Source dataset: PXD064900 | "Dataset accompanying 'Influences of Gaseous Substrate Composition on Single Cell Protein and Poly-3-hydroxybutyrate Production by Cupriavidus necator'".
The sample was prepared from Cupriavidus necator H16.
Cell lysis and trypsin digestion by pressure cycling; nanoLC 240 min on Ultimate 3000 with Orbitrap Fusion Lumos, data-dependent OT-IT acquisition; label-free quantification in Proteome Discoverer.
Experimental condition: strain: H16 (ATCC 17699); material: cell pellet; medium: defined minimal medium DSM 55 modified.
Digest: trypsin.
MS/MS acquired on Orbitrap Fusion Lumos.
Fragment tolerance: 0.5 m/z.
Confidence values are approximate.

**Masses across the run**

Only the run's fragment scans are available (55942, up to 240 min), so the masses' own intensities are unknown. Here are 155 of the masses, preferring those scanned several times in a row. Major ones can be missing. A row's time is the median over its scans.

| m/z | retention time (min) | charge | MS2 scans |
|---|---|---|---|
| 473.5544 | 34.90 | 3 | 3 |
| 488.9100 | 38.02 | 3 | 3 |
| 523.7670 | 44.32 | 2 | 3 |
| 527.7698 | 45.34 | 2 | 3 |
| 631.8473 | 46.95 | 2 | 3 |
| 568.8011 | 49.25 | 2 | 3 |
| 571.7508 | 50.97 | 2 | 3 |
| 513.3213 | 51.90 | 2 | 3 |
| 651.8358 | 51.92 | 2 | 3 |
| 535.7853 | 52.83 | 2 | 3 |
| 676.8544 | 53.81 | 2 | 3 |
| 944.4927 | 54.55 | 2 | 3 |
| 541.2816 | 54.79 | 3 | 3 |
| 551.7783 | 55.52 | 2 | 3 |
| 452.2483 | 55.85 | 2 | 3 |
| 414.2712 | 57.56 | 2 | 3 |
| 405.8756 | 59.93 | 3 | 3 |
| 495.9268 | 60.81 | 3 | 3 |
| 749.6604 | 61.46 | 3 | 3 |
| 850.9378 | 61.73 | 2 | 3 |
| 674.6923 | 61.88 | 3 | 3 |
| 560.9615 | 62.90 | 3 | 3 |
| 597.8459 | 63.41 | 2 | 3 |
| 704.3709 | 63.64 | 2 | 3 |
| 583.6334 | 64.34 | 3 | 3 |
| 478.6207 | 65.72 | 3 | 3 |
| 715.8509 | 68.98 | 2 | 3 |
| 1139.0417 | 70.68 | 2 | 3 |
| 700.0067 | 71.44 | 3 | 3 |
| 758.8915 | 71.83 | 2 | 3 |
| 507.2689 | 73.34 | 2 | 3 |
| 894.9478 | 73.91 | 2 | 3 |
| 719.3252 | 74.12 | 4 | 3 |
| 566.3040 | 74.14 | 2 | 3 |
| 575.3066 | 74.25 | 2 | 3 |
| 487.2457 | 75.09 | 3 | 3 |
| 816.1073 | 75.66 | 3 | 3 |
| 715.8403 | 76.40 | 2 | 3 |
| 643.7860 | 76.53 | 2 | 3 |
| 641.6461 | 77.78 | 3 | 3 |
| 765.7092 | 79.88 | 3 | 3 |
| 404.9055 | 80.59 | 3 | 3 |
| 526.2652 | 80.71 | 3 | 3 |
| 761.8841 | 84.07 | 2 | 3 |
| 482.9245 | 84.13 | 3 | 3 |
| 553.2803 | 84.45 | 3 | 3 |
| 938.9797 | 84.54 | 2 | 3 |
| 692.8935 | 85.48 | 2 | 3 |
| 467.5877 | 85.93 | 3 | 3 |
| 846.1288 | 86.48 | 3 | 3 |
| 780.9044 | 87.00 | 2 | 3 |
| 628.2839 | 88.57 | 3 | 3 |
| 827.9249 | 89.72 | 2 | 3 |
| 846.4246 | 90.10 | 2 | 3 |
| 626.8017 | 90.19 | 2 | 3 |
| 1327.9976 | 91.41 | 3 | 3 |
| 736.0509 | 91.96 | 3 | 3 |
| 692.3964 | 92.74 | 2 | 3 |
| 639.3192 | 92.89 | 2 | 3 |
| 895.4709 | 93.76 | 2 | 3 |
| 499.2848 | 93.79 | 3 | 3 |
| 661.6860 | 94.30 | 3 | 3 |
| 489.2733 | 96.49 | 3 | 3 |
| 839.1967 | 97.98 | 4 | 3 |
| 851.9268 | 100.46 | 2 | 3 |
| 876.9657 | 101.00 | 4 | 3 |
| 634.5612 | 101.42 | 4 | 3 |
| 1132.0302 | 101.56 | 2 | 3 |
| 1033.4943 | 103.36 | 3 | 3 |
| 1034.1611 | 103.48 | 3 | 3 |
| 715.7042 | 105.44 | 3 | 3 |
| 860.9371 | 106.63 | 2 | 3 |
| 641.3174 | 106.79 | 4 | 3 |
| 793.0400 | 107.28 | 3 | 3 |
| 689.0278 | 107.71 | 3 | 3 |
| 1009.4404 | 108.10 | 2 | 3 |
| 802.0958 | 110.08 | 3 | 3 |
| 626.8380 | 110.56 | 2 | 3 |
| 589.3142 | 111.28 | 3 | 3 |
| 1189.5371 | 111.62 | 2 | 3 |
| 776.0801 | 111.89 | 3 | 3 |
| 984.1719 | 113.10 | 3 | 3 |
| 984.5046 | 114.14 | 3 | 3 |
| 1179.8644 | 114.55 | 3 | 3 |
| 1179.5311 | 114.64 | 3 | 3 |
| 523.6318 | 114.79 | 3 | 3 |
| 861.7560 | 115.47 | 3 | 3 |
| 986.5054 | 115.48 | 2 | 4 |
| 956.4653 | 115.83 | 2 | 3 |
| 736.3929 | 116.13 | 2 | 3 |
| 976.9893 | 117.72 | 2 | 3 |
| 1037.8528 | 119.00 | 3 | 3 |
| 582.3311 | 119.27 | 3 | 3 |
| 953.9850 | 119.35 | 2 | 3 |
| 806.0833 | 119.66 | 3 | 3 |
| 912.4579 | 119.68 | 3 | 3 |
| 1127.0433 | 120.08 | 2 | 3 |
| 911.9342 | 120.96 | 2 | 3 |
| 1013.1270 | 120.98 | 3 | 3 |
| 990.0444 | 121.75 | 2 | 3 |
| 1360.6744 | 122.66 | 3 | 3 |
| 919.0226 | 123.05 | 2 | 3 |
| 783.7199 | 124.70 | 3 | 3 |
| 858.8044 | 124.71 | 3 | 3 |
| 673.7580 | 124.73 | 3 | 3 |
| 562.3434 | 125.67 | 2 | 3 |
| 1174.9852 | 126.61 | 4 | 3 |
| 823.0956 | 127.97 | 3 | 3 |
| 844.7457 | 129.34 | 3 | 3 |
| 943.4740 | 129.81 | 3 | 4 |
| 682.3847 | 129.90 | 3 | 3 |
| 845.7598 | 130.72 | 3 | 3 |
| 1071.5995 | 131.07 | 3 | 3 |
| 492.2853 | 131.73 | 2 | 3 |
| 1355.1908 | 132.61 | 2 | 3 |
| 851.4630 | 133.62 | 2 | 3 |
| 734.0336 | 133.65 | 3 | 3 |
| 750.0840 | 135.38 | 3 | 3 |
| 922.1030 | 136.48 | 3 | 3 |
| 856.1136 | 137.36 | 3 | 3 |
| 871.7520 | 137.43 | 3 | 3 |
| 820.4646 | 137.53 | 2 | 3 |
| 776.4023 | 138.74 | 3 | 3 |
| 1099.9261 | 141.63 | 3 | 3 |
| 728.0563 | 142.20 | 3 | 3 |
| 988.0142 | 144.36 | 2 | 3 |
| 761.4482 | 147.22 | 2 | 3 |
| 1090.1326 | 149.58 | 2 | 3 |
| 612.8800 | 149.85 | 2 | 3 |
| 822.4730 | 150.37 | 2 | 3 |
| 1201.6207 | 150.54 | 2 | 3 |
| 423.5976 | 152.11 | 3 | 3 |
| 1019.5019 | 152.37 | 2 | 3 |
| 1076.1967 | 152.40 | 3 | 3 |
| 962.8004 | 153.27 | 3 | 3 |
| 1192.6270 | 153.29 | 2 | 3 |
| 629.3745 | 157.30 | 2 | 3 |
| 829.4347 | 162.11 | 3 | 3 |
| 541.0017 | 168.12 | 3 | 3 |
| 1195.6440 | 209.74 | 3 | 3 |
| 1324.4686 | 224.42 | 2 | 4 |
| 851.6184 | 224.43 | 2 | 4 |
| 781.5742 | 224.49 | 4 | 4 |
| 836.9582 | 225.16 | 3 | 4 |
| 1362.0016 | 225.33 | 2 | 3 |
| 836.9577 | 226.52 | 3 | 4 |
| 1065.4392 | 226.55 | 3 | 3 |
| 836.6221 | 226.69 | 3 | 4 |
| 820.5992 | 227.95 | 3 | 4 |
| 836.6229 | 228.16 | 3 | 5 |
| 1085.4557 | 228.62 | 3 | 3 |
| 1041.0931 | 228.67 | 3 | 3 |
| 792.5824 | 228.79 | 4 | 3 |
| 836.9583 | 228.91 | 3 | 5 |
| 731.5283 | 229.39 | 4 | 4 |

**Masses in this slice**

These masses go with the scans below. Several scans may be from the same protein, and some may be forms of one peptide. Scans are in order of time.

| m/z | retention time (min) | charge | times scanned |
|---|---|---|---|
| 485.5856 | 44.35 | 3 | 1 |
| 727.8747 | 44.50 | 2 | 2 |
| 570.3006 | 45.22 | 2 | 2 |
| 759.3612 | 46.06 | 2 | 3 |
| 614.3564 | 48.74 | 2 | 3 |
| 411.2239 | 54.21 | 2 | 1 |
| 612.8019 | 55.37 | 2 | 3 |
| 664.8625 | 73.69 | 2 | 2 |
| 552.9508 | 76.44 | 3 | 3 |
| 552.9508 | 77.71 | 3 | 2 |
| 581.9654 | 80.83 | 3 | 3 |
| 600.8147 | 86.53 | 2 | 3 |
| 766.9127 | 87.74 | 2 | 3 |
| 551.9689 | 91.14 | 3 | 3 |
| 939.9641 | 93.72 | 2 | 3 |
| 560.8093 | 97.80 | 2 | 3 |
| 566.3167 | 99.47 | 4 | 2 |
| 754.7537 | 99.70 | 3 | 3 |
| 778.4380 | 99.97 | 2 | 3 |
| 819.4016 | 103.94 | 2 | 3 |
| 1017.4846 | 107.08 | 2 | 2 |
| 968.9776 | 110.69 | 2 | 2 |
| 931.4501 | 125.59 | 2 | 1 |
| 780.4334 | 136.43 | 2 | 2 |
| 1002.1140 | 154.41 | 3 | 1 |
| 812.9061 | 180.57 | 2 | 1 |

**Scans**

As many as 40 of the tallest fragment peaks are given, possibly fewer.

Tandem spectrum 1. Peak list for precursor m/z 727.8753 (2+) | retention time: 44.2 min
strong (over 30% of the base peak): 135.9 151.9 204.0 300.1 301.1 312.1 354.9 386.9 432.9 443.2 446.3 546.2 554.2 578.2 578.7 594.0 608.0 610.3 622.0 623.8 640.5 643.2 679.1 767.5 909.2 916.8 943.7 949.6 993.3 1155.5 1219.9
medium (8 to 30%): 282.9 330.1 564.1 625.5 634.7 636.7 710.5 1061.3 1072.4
Marked peaks: y2 at 204.0, y8 at 767.5, y10 at 909.2, y12 at 1155.5, y12 2+ at 578.2, b3 at 300.1, b5 at 546.2
Proposed peptides:
1. VAEVM[Oxidation]AAAQHGGLGK (prob. 90%)
Source protein: Biopolymer transport protein (exbD1, Q0K8Q0)

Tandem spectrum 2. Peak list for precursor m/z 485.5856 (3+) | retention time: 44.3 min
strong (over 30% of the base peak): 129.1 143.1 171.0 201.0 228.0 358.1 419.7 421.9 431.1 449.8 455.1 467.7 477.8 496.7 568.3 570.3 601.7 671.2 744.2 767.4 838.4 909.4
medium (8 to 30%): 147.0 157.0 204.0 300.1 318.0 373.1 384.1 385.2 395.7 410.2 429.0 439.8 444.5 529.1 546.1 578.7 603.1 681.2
Same neutral mass as scan 1, at another charge and at about the same time. The peaks in common include scan 1's b3, b5, y2, y8, y10 and y12 2+.
Marked peaks: y1 at 147.0, y2 at 204.0, y5 at 431.1, y6 at 568.3, y8 at 767.4, y8 2+ at 384.1, y9 at 838.4, y9 2+ at 419.7, y10 at 909.4, y10 2+ at 455.1, y12 2+ at 578.7, y13 3+ at 429.0, b2 at 171.0, b3 at 300.1, b5 at 546.1, b9 2+ at 444.5, b12 2+ at 570.3, y1-H2O at 129.1, a2 at 143.1, y11 2+ or b5-NH3 at 529.1
Proposed peptides:
1. VAEVM[Oxidation]AAAQHGGLGK (prob. 99%)
Source protein: Biopolymer transport protein (exbD1, Q0K8Q0)

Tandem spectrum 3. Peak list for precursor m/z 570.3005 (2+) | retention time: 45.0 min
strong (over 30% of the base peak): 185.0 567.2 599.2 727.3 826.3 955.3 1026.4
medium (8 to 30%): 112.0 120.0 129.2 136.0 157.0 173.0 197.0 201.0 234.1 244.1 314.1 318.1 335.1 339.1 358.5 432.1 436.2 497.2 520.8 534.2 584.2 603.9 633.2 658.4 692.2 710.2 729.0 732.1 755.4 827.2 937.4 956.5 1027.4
Marked peaks: y2 at 234.1, y3 at 335.1, y4 at 436.2, y5 at 599.2, y6 at 727.3, y7 at 826.3, y8 at 955.3, y9 at 1026.4, b2 at 185.0, b3 at 314.1, y3-NH3 at 318.1, y6-NH3 at 710.2, y8-H2O at 937.4, a2 at 157.0, Y immonium at 136.0, y7 iso1 at 827.2, y8 iso1 at 956.5, y9 iso1 at 1027.4
Proposed peptides:
1. IAEVQYTTSK (prob. 99%)
Source protein: Phasin (phaP2, Q7WXD2)

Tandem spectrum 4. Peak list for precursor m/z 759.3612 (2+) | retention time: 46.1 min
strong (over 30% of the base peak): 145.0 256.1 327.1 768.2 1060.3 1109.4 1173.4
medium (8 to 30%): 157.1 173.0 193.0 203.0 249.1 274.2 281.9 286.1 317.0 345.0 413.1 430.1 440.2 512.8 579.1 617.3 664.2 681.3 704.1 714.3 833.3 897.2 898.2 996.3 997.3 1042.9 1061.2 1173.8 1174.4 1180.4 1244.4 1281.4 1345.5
Marked peaks: y6 at 681.3, y7 at 768.2, y8 at 897.2, y9 at 1060.3, y10 at 1173.4, y11 at 1244.4, y12 at 1345.5, b2 at 173.0, b3 at 274.2, b4 at 345.0, b3-H2O at 256.1, b4-H2O at 327.1, b5-H2O at 440.2, a2 at 145.0, a4 at 317.0, a5 at 430.1, y6-NH3 or y12-H2O 2+ at 664.2, y8 iso1 at 898.2, y9 iso1 at 1061.2
Proposed peptides:
1. ATTALYESM[Oxidation]QSTAK (prob. 99%)
Source protein: Phasin (phaP2, Q7WXD2)

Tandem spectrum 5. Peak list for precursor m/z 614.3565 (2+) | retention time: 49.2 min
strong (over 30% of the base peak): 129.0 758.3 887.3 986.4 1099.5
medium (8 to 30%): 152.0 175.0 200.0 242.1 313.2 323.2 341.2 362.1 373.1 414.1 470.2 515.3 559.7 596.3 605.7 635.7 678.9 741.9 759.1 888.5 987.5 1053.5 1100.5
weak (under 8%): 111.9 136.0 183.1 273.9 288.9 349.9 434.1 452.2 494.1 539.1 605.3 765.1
Marked peaks: y1 at 175.0, y2 at 273.9, y3 at 373.1, y7 at 758.3, y8 at 887.3, y9 at 986.4, y9 2+ at 494.1, y10 at 1099.5, b2 at 242.1, b3 at 341.2, b4 at 470.2, b10 at 1053.5, b3-H2O at 323.2, b4-H2O at 452.2, a3 at 313.2, precursor-H2O 2+ at 605.3, y7 iso1 at 759.1, y8 iso1 at 888.5, y9 iso1 at 987.5, y10 iso1 at 1100.5
Proposed peptides:
1. KLVEGQEAVVR (prob. 99%)
Source protein: DNA starvation/stationary phase protection protein (H16_A3108, Q0K738)

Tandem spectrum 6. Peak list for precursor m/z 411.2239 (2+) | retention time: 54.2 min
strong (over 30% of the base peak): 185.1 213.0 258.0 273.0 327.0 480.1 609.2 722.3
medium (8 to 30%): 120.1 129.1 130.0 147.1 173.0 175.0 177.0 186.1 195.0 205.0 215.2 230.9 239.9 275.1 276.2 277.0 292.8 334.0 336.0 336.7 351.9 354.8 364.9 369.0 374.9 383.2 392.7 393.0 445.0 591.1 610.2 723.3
Marked peaks: y1 at 147.1, y2 at 276.2, y4 at 480.1, y5 at 609.2, y6 at 722.3, b2 at 213.0, y1-H2O at 129.1, y2-H2O at 258.0, b2-H2O at 195.0, a2 at 185.1, F immonium at 120.1, y5 iso1 at 610.2, y6 iso1 at 723.3
Proposed peptides:
1. VLEGFEK (prob. 99%)
Source protein: Phasin (phaP2, Q7WXD2)

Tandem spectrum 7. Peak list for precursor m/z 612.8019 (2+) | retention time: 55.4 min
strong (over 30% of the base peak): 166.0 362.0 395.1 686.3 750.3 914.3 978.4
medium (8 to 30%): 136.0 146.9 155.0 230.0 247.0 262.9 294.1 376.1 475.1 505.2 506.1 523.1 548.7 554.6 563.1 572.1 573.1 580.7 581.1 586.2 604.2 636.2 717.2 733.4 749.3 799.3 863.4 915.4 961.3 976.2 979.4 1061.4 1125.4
Marked peaks: y1 at 146.9, y2 at 294.1, y3 at 395.1, y4 at 523.1, y5 at 636.2, y6 at 750.3, y6 2+ at 376.1, y7 at 863.4, y8 at 978.4, y9 at 1125.4, y9 2+ at 563.1, b2 at 247.0, b3 at 362.0, b4 at 475.1, y4-H2O at 505.2, y8-NH3 at 961.3, b2-NH3 at 230.0, b5-NH3 at 572.1, b8-NH3 at 914.3, b9-NH3 at 1061.4, b5-NH3 iso1 at 573.1, b8-NH3 iso1 at 915.4, y8 iso1 at 979.4
Proposed peptides:
1. VM[Oxidation]DLNLQTM[Oxidation]K (prob. 99%)
Source protein: Phasin (phaP2, Q7WXD2)

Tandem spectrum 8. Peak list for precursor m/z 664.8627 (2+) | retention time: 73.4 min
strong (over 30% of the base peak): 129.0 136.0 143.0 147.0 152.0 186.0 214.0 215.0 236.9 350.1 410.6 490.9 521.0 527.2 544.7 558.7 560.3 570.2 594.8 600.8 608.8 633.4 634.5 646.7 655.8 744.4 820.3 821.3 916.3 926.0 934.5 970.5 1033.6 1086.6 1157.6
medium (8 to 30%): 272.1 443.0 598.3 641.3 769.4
Marked peaks: y1 at 147.0, y5 at 560.3, y7 at 744.4, y9 at 916.3, y11 at 1086.6, b8 at 769.4, y1-H2O at 129.0, a3 at 272.1, precursor-H2O 2+ at 655.8
Proposed peptides:
1. EIGLGDAIEAGRK (prob. 90%)
Source protein: Alcohol dehydrogenase (H16_A3330, Q0K6H2)

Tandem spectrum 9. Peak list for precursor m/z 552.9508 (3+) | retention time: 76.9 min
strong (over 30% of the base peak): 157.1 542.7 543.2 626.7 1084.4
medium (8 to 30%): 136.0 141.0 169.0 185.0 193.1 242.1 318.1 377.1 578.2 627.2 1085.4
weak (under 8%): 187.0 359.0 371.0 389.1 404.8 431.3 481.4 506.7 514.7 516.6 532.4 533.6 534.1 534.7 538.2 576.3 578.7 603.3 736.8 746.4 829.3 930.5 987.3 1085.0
Marked peaks: y4 at 538.2, y6 at 829.3, y7 at 930.5, y8 at 987.3, y9 at 1084.4, y9 2+ at 542.7, y10 2+ at 578.2, y11 2+ at 626.7, y13 2+ at 736.8, b2 at 185.0, b3 at 242.1, a4 at 377.1, a2 or y1-H2O at 157.1, Y immonium at 136.0
Proposed peptides:
1. ALGYPAPGTYKEYAR (prob. 99%)
Source protein: DNA starvation/stationary phase protection protein (H16_A3108, Q0K738)

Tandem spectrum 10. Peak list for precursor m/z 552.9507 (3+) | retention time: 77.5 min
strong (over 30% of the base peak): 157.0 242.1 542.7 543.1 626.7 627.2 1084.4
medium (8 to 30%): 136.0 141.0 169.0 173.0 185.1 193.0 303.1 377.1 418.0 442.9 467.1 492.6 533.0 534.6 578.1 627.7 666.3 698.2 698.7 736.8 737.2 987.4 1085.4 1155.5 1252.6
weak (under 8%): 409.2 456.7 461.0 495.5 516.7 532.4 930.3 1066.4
Same precursor as scan 9. Shared peaks include that scan's b3, y7, y8, y9, y9 2+, y10 2+, y11 2+ and y13 2+.
Marked peaks: y3 at 409.2, y5 at 666.3, y7 at 930.3, y8 at 987.4, y9 at 1084.4, y9 2+ at 542.7, y10 at 1155.5, y10 2+ at 578.1, y11 at 1252.6, y11 2+ at 626.7, y13 2+ at 736.8, b2 at 185.1, b3 at 242.1, y7-H2O 2+ at 456.7, y9-H2O at 1066.4, a4 at 377.1, y1-H2O or a2 at 157.0, Y immonium at 136.0, y9 iso1 at 1085.4
Proposed peptides:
1. ALGYPAPGTYKEYAR (prob. 99%)
Source protein: DNA starvation/stationary phase protection protein (H16_A3108, Q0K738)

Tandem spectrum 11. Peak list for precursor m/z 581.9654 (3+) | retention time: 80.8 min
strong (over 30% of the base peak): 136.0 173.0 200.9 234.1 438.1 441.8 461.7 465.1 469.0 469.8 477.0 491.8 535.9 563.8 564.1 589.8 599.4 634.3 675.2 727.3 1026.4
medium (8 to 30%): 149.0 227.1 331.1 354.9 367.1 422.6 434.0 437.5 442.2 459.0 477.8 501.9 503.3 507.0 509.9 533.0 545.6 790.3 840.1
Against scan 3, the neutral mass is about 604.29 Da heavier. Recurring here: that scan's y2, y5, y6 and y9.
Marked peaks: y2 at 234.1, y5 at 599.4, y6 at 727.3, y9 at 1026.4, y11 2+ at 634.3, b2 at 200.9, b4 at 477.0, b14-H2O 2+ at 790.3, a2 at 173.0, Y immonium at 136.0
Proposed peptides:
1. AEFEKIAEVQYTTSK (prob. 99%)
Source protein: Phasin (phaP2, Q7WXD2)

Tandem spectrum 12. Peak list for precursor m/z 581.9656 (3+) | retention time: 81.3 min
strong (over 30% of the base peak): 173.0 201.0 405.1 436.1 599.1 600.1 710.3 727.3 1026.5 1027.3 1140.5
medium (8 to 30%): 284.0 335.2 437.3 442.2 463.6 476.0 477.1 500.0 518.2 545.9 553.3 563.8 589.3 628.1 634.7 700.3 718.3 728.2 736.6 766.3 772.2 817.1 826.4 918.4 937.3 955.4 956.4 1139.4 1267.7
Same precursor as scan 11. Recurring here: scan 11's b2, y5, y6, y9 and y11 2+.
Marked peaks: y3 at 335.2, y4 at 436.1, y5 at 599.1, y6 at 727.3, y7 at 826.4, y8 at 955.4, y9 at 1026.5, y10 at 1139.4, y11 at 1267.7, y11 2+ at 634.7, y13 2+ at 772.2, b2 at 201.0, b6 at 718.3, b8 at 918.4, y6-NH3 at 710.3, b6-H2O at 700.3, a2 at 173.0, y5 iso1 at 600.1, y6 iso1 at 728.2
Proposed peptides:
1. AEFEKIAEVQYTTSK (prob. 99%)
Source protein: Phasin (phaP2, Q7WXD2)

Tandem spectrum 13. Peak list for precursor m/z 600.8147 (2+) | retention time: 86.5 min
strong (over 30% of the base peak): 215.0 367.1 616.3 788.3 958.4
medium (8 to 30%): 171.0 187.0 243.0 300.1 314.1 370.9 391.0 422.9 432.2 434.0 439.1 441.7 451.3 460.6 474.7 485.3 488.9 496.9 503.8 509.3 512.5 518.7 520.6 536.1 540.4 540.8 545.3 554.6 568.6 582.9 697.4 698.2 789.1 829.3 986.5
Compared with scan 8, this peptide measures about 128.10 Da lighter. Moved by the same mass: scan 8's y5 to 432.2 (y4 here), y7 to 616.3 (y6 here), y9 to 788.3 (y8 here), y11 to 958.4 (y10 here).
Marked peaks: y4 at 432.2, y5 at 545.3, y6 at 616.3, y8 at 788.3, y9 2+ at 451.3, y10 at 958.4, b2 at 243.0, b3 at 300.1, a2 at 215.0, y8 iso1 at 789.1
Proposed peptides:
1. EIGLGDAIEAGR (prob. 99%)
Source protein: Alcohol dehydrogenase (H16_A3330, Q0K6H2)

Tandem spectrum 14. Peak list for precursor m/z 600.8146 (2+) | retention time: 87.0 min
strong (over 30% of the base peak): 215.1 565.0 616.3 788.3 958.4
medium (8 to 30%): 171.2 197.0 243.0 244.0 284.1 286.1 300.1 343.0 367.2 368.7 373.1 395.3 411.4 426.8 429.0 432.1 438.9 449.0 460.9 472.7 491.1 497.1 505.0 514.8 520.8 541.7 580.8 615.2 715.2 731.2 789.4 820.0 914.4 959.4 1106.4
Same precursor as scan 13. The peaks in common include that scan's b2, b3, y4, y6, y8 and y10.
Marked peaks: y4 at 432.1, y6 at 616.3, y7 at 731.2, y8 at 788.3, y10 at 958.4, b2 at 243.0, b3 at 300.1, y3-NH3 at 286.1, a2 at 215.1, y8 iso1 at 789.4, y10 iso1 at 959.4
Proposed peptides:
1. EIGLGDAIEAGR (prob. 99%)
Source protein: Alcohol dehydrogenase (H16_A3330, Q0K6H2)

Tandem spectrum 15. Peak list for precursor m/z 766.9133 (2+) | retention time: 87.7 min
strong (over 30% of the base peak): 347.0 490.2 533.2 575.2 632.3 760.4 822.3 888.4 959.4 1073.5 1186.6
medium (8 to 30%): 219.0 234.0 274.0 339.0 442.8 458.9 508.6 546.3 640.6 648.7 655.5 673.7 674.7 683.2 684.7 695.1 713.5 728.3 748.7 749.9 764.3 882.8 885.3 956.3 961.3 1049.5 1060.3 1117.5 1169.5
Marked peaks: y2 at 274.0, y5 at 533.2, y6 at 632.3, y7 at 760.4, y8 at 888.4, y9 at 959.4, y10 at 1073.5, y11 at 1186.6, b2 at 219.0, b3 at 347.0, y11-NH3 at 1169.5, a5 at 546.3
Proposed peptides:
1. FAQLNAQQVTSAVR (prob. 99%)
Source protein: NAD(P)-dependent oxidoreductase (H16_A2352, Q0K974)

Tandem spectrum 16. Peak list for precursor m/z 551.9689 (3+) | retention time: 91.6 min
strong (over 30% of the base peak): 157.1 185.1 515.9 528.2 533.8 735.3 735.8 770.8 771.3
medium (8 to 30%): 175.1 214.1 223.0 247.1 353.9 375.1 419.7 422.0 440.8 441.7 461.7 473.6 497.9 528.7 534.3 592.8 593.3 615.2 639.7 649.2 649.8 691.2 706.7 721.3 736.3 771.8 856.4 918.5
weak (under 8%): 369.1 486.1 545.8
Marked peaks: y1 at 175.1, y9 2+ at 528.2, y10 2+ at 592.8, y11 2+ at 649.2, y12 2+ at 706.7, y13 2+ at 735.8, y14 2+ at 770.8, b2 at 185.1, a3 at 214.1, a2 or y1-H2O at 157.1
Proposed peptides:
1. LAGDLEPDRLNALTR (prob. 99%)
Source protein: Alcohol dehydrogenase (H16_A3330, Q0K6H2)

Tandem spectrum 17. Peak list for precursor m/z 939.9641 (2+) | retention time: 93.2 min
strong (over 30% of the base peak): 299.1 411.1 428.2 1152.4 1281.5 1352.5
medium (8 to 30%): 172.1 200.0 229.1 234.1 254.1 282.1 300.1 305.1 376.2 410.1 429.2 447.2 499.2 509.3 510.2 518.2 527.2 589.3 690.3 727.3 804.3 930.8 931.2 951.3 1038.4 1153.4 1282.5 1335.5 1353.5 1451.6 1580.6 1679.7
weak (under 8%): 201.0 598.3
Marked peaks: y2 at 234.1, y3 at 305.1, y4 at 376.2, y5 at 447.2, y6 at 518.2, y7 at 589.3, y8 at 690.3, y9 at 804.3, y10 at 951.3, y11 at 1038.4, y12 at 1152.4, y13 at 1281.5, y14 at 1352.5, y15 at 1451.6, y16 at 1580.6, y17 at 1679.7, b2 at 200.0, b3 at 299.1, b4 at 428.2, b5 at 527.2, b6 at 598.3, b7 at 727.3, y14-NH3 at 1335.5, b3-NH3 at 282.1, b4-H2O at 410.1, b4-NH3 at 411.1, b5-H2O at 509.3, b5-NH3 at 510.2, a2 at 172.1, a5 at 499.2, precursor-H2O 2+ at 930.8, y12 iso1 at 1153.4, y13 iso1 at 1282.5, y14 iso1 at 1353.5
Proposed peptides:
1. QAVEVAENSFNTAAAAASK (prob. 99%)
Source protein: Phasin (phaP2, Q7WXD2)

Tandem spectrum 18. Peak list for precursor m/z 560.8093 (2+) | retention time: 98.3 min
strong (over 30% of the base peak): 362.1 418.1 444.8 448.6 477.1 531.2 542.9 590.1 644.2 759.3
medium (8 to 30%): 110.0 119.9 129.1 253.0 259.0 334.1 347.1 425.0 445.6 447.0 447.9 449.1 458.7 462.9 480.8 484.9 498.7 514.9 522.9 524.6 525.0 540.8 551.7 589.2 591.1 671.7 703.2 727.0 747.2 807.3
Marked peaks: y3 at 347.1, y4 at 418.1, y5 at 531.2, y6 at 644.2, y7 at 759.3, y8 2+ at 448.6, b3 at 362.1, b4 at 477.1, b5 at 590.1, b6 at 703.2, y2-NH3 at 259.0, a3 at 334.1, a4 at 449.1, precursor-H2O 2+ at 551.7, H immonium at 110.0
Proposed peptides:
1. [Gln->pyro-Glu]-QLHDILAATR (prob. 99%)
Source protein: Phasin (phaP2, Q7WXD2)

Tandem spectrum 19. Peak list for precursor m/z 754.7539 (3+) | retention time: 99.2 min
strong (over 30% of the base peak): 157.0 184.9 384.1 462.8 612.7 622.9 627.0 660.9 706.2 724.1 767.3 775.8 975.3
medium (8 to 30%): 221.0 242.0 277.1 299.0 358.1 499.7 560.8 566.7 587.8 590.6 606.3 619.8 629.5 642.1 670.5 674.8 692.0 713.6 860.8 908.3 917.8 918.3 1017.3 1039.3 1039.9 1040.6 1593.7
Marked peaks: y7 at 767.3, y7 2+ at 384.1, y16 2+ at 860.8, y17 2+ at 918.3, y17 3+ at 612.7, y18 2+ at 975.3, y20 2+ at 1039.3, b2 at 184.9, b3 at 242.0, b7 at 642.1, b21 3+ at 706.2, a2 at 157.0, b13 2+ or y6 at 670.5
Proposed peptides:
1. ALGADDVIDRAELGVPGKPLQK (prob. 90%)
Source protein: Alcohol dehydrogenase (H16_A3330, Q0K6H2)

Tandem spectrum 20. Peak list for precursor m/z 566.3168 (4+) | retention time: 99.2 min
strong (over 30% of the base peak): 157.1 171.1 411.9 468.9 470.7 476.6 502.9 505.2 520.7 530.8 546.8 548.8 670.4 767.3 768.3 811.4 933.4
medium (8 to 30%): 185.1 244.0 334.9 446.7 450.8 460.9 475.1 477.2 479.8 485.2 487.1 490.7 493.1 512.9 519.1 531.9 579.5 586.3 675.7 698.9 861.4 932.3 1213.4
Marked peaks: y4 at 485.2, y6 at 670.4, y7 at 767.3, y10 2+ at 519.1, y15 2+ at 811.4, b2 at 185.1, b14 2+ at 698.9, a2 at 157.1
Proposed peptides:
1. ALGADDVIDRAELGVPGKPLQK (prob. 90%)
Source protein: Alcohol dehydrogenase (H16_A3330, Q0K6H2)

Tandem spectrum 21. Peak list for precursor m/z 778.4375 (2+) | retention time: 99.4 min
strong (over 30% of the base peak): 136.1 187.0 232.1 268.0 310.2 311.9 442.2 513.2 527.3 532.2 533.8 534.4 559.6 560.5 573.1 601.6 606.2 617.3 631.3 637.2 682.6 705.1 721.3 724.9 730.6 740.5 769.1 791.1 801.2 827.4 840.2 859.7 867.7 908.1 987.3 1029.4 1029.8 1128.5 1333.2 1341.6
Marked peaks: y6 at 560.5, y7 at 617.3, y11 at 1029.4, y12 at 1128.5, y14 at 1341.6, b5 at 527.3, a2 at 187.0, precursor-H2O 2+ at 769.1
Proposed peptides:
1. TIVNVIAIDGPTASGK (prob. 90%)
Source protein: Cytidylate kinase (cmk, Q0KDH7)

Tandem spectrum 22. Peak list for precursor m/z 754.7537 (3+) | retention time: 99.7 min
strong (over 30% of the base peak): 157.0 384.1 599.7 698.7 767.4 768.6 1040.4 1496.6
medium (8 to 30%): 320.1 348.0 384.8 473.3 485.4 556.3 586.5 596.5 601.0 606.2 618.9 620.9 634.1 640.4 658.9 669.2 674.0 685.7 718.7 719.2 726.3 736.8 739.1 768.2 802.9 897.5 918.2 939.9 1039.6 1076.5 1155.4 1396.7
Same precursor as scan 19. The peaks in common include that scan's y7, y7 2+, y17 2+ and y20 2+.
Marked peaks: y4 at 485.4, y7 at 767.4, y7 2+ at 384.1, y12 2+ at 618.9, y17 2+ at 918.2, y20 2+ at 1039.6, b14 at 1396.7, b14 2+ at 698.7, y5-NH3 at 596.5, a2 at 157.0, y7 iso1 at 768.2
Proposed peptides:
1. ALGADDVIDRAELGVPGKPLQK (prob. 90%)
Source protein: Alcohol dehydrogenase (H16_A3330, Q0K6H2)

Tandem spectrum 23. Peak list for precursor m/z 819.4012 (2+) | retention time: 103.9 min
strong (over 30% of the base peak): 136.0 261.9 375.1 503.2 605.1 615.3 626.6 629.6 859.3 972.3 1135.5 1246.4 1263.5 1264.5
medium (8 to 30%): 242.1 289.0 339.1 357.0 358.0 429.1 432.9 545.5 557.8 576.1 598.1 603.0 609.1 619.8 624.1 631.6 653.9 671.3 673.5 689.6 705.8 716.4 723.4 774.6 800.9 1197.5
Marked peaks: y6 at 615.3, y8 at 859.3, y9 at 972.3, y10 at 1135.5, y11 at 1263.5, b2 at 261.9, b3 at 375.1, b4 at 503.2, b3-H2O at 357.0, Y immonium at 136.0, y11 iso1 at 1264.5
Proposed peptides:
1. M[Oxidation]NIQYIEDLAAGQR (prob. 90%)
Source protein: MaoC family dehydratase (H16_A1714, Q0K0C2)

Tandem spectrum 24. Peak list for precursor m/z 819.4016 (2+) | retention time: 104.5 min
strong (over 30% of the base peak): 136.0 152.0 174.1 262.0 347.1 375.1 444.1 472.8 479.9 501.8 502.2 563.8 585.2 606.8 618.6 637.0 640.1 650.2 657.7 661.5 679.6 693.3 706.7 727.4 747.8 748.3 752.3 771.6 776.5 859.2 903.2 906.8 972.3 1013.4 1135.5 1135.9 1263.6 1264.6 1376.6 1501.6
The same precursor as scan 23. Recurring here: that scan's b2, b3, y8, y9, y10 and y11.
Marked peaks: y5 at 502.2, y8 at 859.2, y9 at 972.3, y10 at 1135.5, y11 at 1263.6, y12 at 1376.6, b2 at 262.0, b3 at 375.1, a3 at 347.1, Y immonium at 136.0
Proposed peptides:
1. M[Oxidation]NIQYIEDLAAGQR (prob. 90%)
Source protein: MaoC family dehydratase (H16_A1714, Q0K0C2)

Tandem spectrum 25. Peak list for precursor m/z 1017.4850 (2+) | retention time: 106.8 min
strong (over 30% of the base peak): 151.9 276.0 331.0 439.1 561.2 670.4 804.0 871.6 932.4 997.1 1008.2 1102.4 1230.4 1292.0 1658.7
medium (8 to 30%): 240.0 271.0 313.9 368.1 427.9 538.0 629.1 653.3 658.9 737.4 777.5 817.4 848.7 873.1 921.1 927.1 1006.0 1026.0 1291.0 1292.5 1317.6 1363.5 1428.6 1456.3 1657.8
Marked peaks: y3 at 331.0, y6 at 670.4, y7 at 817.4, y11 at 1230.4, y12 at 1317.6, y15 at 1657.8, b2 at 276.0, b7 at 804.0, y6-NH3 at 653.3, y13-NH3 at 1428.6, a5 at 561.2, y8 or b8 at 932.4, y10 or b10 at 1102.4, precursor-H2O 2+ at 1008.2
Proposed peptides:
1. M[Oxidation]QTPDQSQGIDFPLEGVR (prob. 99%)
Source protein: CoA transferase (H16_B1449, Q0K187)

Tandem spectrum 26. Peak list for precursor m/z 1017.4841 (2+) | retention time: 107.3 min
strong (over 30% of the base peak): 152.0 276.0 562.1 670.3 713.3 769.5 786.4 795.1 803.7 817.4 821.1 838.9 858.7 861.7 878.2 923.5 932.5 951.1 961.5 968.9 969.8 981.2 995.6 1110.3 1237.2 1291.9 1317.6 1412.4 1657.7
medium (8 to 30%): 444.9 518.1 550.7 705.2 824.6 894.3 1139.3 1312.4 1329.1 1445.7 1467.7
Same precursor as scan 25. Recurring here: that scan's b2, y6, y7, y12 and y15.
Marked peaks: y6 at 670.3, y7 at 817.4, y8 at 932.5, y12 at 1317.6, y13 at 1445.7, y15 at 1657.7, b2 at 276.0
Proposed peptides:
1. M[Oxidation]QTPDQSQGIDFPLEGVR (prob. 90%)
Source protein: CoA transferase (H16_B1449, Q0K187)

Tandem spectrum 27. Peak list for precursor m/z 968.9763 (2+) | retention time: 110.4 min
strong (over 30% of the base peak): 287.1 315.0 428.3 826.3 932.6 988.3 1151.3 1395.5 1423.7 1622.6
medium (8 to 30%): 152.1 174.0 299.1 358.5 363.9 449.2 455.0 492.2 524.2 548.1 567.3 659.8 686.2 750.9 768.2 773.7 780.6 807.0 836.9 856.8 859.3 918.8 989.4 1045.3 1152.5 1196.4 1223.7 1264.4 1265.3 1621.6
Marked peaks: nothing assigned
Proposed peptides: none found

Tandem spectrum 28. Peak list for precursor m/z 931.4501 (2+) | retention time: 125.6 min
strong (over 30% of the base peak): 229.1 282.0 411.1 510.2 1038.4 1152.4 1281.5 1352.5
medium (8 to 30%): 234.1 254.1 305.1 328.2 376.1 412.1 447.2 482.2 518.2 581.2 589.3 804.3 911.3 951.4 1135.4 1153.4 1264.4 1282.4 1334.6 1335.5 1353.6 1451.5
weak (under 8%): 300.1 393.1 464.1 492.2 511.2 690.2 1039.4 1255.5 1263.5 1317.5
Compared with scan 17, this peptide measures about 17.03 Da lighter. Shared peaks include scan 17's y8, y9, y10, y11, y12, y13, y14 and y15. Shifted by that mass: that scan's b3 to 282.0, b4 to 411.1, b5 to 510.2, b6 to 581.2.
Marked peaks: y2 at 234.1, y3 at 305.1, y4 at 376.1, y5 at 447.2, y6 at 518.2, y7 at 589.3, y8 at 690.2, y9 at 804.3, y10 at 951.4, y11 at 1038.4, y12 at 1152.4, y13 at 1281.5, y14 at 1352.5, y15 at 1451.5, b3 at 282.0, b4 at 411.1, b5 at 510.2, b6 at 581.2, b9 at 911.3, y12-NH3 at 1135.4, y13-H2O at 1263.5, y13-NH3 at 1264.4, y14-H2O at 1334.6, y14-NH3 at 1335.5, b4-H2O at 393.1, b5-H2O at 492.2, b12-H2O at 1255.5, a3 at 254.1, a5 at 482.2, b4 iso1 at 412.1, b5 iso1 at 511.2, y11 iso1 at 1039.4, y12 iso1 at 1153.4, y13 iso1 at 1282.4, y14 iso1 at 1353.6
Proposed peptides:
1. [Gln->pyro-Glu]-QAVEVAENSFNTAAAAASK (prob. 99%)
Source protein: Phasin (phaP2, Q7WXD2)

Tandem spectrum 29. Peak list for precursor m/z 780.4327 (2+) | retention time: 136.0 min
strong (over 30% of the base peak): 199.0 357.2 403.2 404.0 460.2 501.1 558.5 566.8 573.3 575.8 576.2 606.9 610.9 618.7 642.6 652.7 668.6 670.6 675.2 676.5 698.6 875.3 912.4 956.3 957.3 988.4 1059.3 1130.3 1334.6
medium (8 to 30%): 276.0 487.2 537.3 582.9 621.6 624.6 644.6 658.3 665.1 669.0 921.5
Marked peaks: nothing assigned
Proposed peptides: not identified

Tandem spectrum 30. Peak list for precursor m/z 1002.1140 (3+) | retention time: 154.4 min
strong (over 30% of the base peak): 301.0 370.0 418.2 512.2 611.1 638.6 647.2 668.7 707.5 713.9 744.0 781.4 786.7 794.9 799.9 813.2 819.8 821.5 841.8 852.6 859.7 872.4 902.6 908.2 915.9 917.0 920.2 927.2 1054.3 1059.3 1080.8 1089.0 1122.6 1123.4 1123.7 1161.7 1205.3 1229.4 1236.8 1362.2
Marked peaks: nothing assigned
Proposed peptides: unassigned

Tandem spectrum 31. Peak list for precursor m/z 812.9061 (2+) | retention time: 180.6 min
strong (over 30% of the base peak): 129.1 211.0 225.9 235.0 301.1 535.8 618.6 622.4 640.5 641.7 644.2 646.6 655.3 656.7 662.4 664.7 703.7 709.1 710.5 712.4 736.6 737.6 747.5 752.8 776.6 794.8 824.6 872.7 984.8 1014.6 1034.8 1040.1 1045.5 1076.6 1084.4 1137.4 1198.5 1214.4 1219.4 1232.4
Marked peaks: nothing assigned
Proposed peptides: unassigned

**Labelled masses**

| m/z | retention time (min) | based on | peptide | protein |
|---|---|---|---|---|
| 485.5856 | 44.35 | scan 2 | VAEVM[Oxidation]AAAQHGGLGK | exbD1 |
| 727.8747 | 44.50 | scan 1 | VAEVM[Oxidation]AAAQHGGLGK | exbD1 |
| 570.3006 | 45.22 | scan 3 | IAEVQYTTSK | phaP2 |
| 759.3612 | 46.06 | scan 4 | ATTALYESM[Oxidation]QSTAK | phaP2 |
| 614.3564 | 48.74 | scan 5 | KLVEGQEAVVR | DNA starvation/stationary phase protection protein (Q0K738) |
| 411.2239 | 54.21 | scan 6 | VLEGFEK | phaP2 |
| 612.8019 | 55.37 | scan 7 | VM[Oxidation]DLNLQTM[Oxidation]K | phaP2 |
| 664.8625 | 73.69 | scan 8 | EIGLGDAIEAGRK | Alcohol dehydrogenase (Q0K6H2) |
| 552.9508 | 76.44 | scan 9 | ALGYPAPGTYKEYAR | DNA starvation/stationary phase protection protein (Q0K738) |
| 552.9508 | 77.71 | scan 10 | ALGYPAPGTYKEYAR | DNA starvation/stationary phase protection protein (Q0K738) |
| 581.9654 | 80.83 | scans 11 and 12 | AEFEKIAEVQYTTSK | phaP2 |
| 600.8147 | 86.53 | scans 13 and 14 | EIGLGDAIEAGR | Alcohol dehydrogenase (Q0K6H2) |
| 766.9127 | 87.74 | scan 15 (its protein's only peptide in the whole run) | FAQLNAQQVTSAVR | NAD(P)-dependent oxidoreductase (Q0K974) (rests on one peptide) |
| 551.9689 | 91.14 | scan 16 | LAGDLEPDRLNALTR | Alcohol dehydrogenase (Q0K6H2) |
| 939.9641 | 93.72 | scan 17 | QAVEVAENSFNTAAAAASK | phaP2 |
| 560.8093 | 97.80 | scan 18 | [Gln->pyro-Glu]-QLHDILAATR | phaP2 |
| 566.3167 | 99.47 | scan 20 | ALGADDVIDRAELGVPGKPLQK | Alcohol dehydrogenase (Q0K6H2) |
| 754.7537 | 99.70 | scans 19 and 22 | ALGADDVIDRAELGVPGKPLQK | Alcohol dehydrogenase (Q0K6H2) |
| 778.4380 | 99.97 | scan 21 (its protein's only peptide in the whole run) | TIVNVIAIDGPTASGK | cmk (rests on one peptide) |
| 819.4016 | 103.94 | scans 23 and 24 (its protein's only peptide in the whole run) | M[Oxidation]NIQYIEDLAAGQR | MaoC family dehydratase (Q0K0C2) (rests on one peptide) |
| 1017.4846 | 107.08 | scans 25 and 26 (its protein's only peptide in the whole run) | M[Oxidation]QTPDQSQGIDFPLEGVR | CoA transferase (Q0K187) (rests on one peptide) |
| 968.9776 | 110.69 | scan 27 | unknown | - |
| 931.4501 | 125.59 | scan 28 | [Gln->pyro-Glu]-QAVEVAENSFNTAAAAASK | phaP2 |
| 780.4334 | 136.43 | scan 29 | unknown | - |
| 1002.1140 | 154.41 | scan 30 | unknown | - |
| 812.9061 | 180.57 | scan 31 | unknown | - |

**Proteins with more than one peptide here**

- Scans 3, 4, 6, 7, 11, 12, 17, 18 and 28: 7 peptides of Phasin (phaP2, Q7WXD2). These scans cover residues 27-43, 86-110 and 141-173 of its 188 residues.
- Scans 5, 9 and 10: 2 peptides of DNA starvation/stationary phase protection protein (H16_A3108, Q0K738). These scans cover residues 78-92 and 111-121 of its 161 residues.
- Scans 8, 13, 14, 16, 19, 20 and 22: 4 peptides of Alcohol dehydrogenase (H16_A3330, Q0K6H2). These scans cover residues 196-217 and 290-317 of its 334 residues.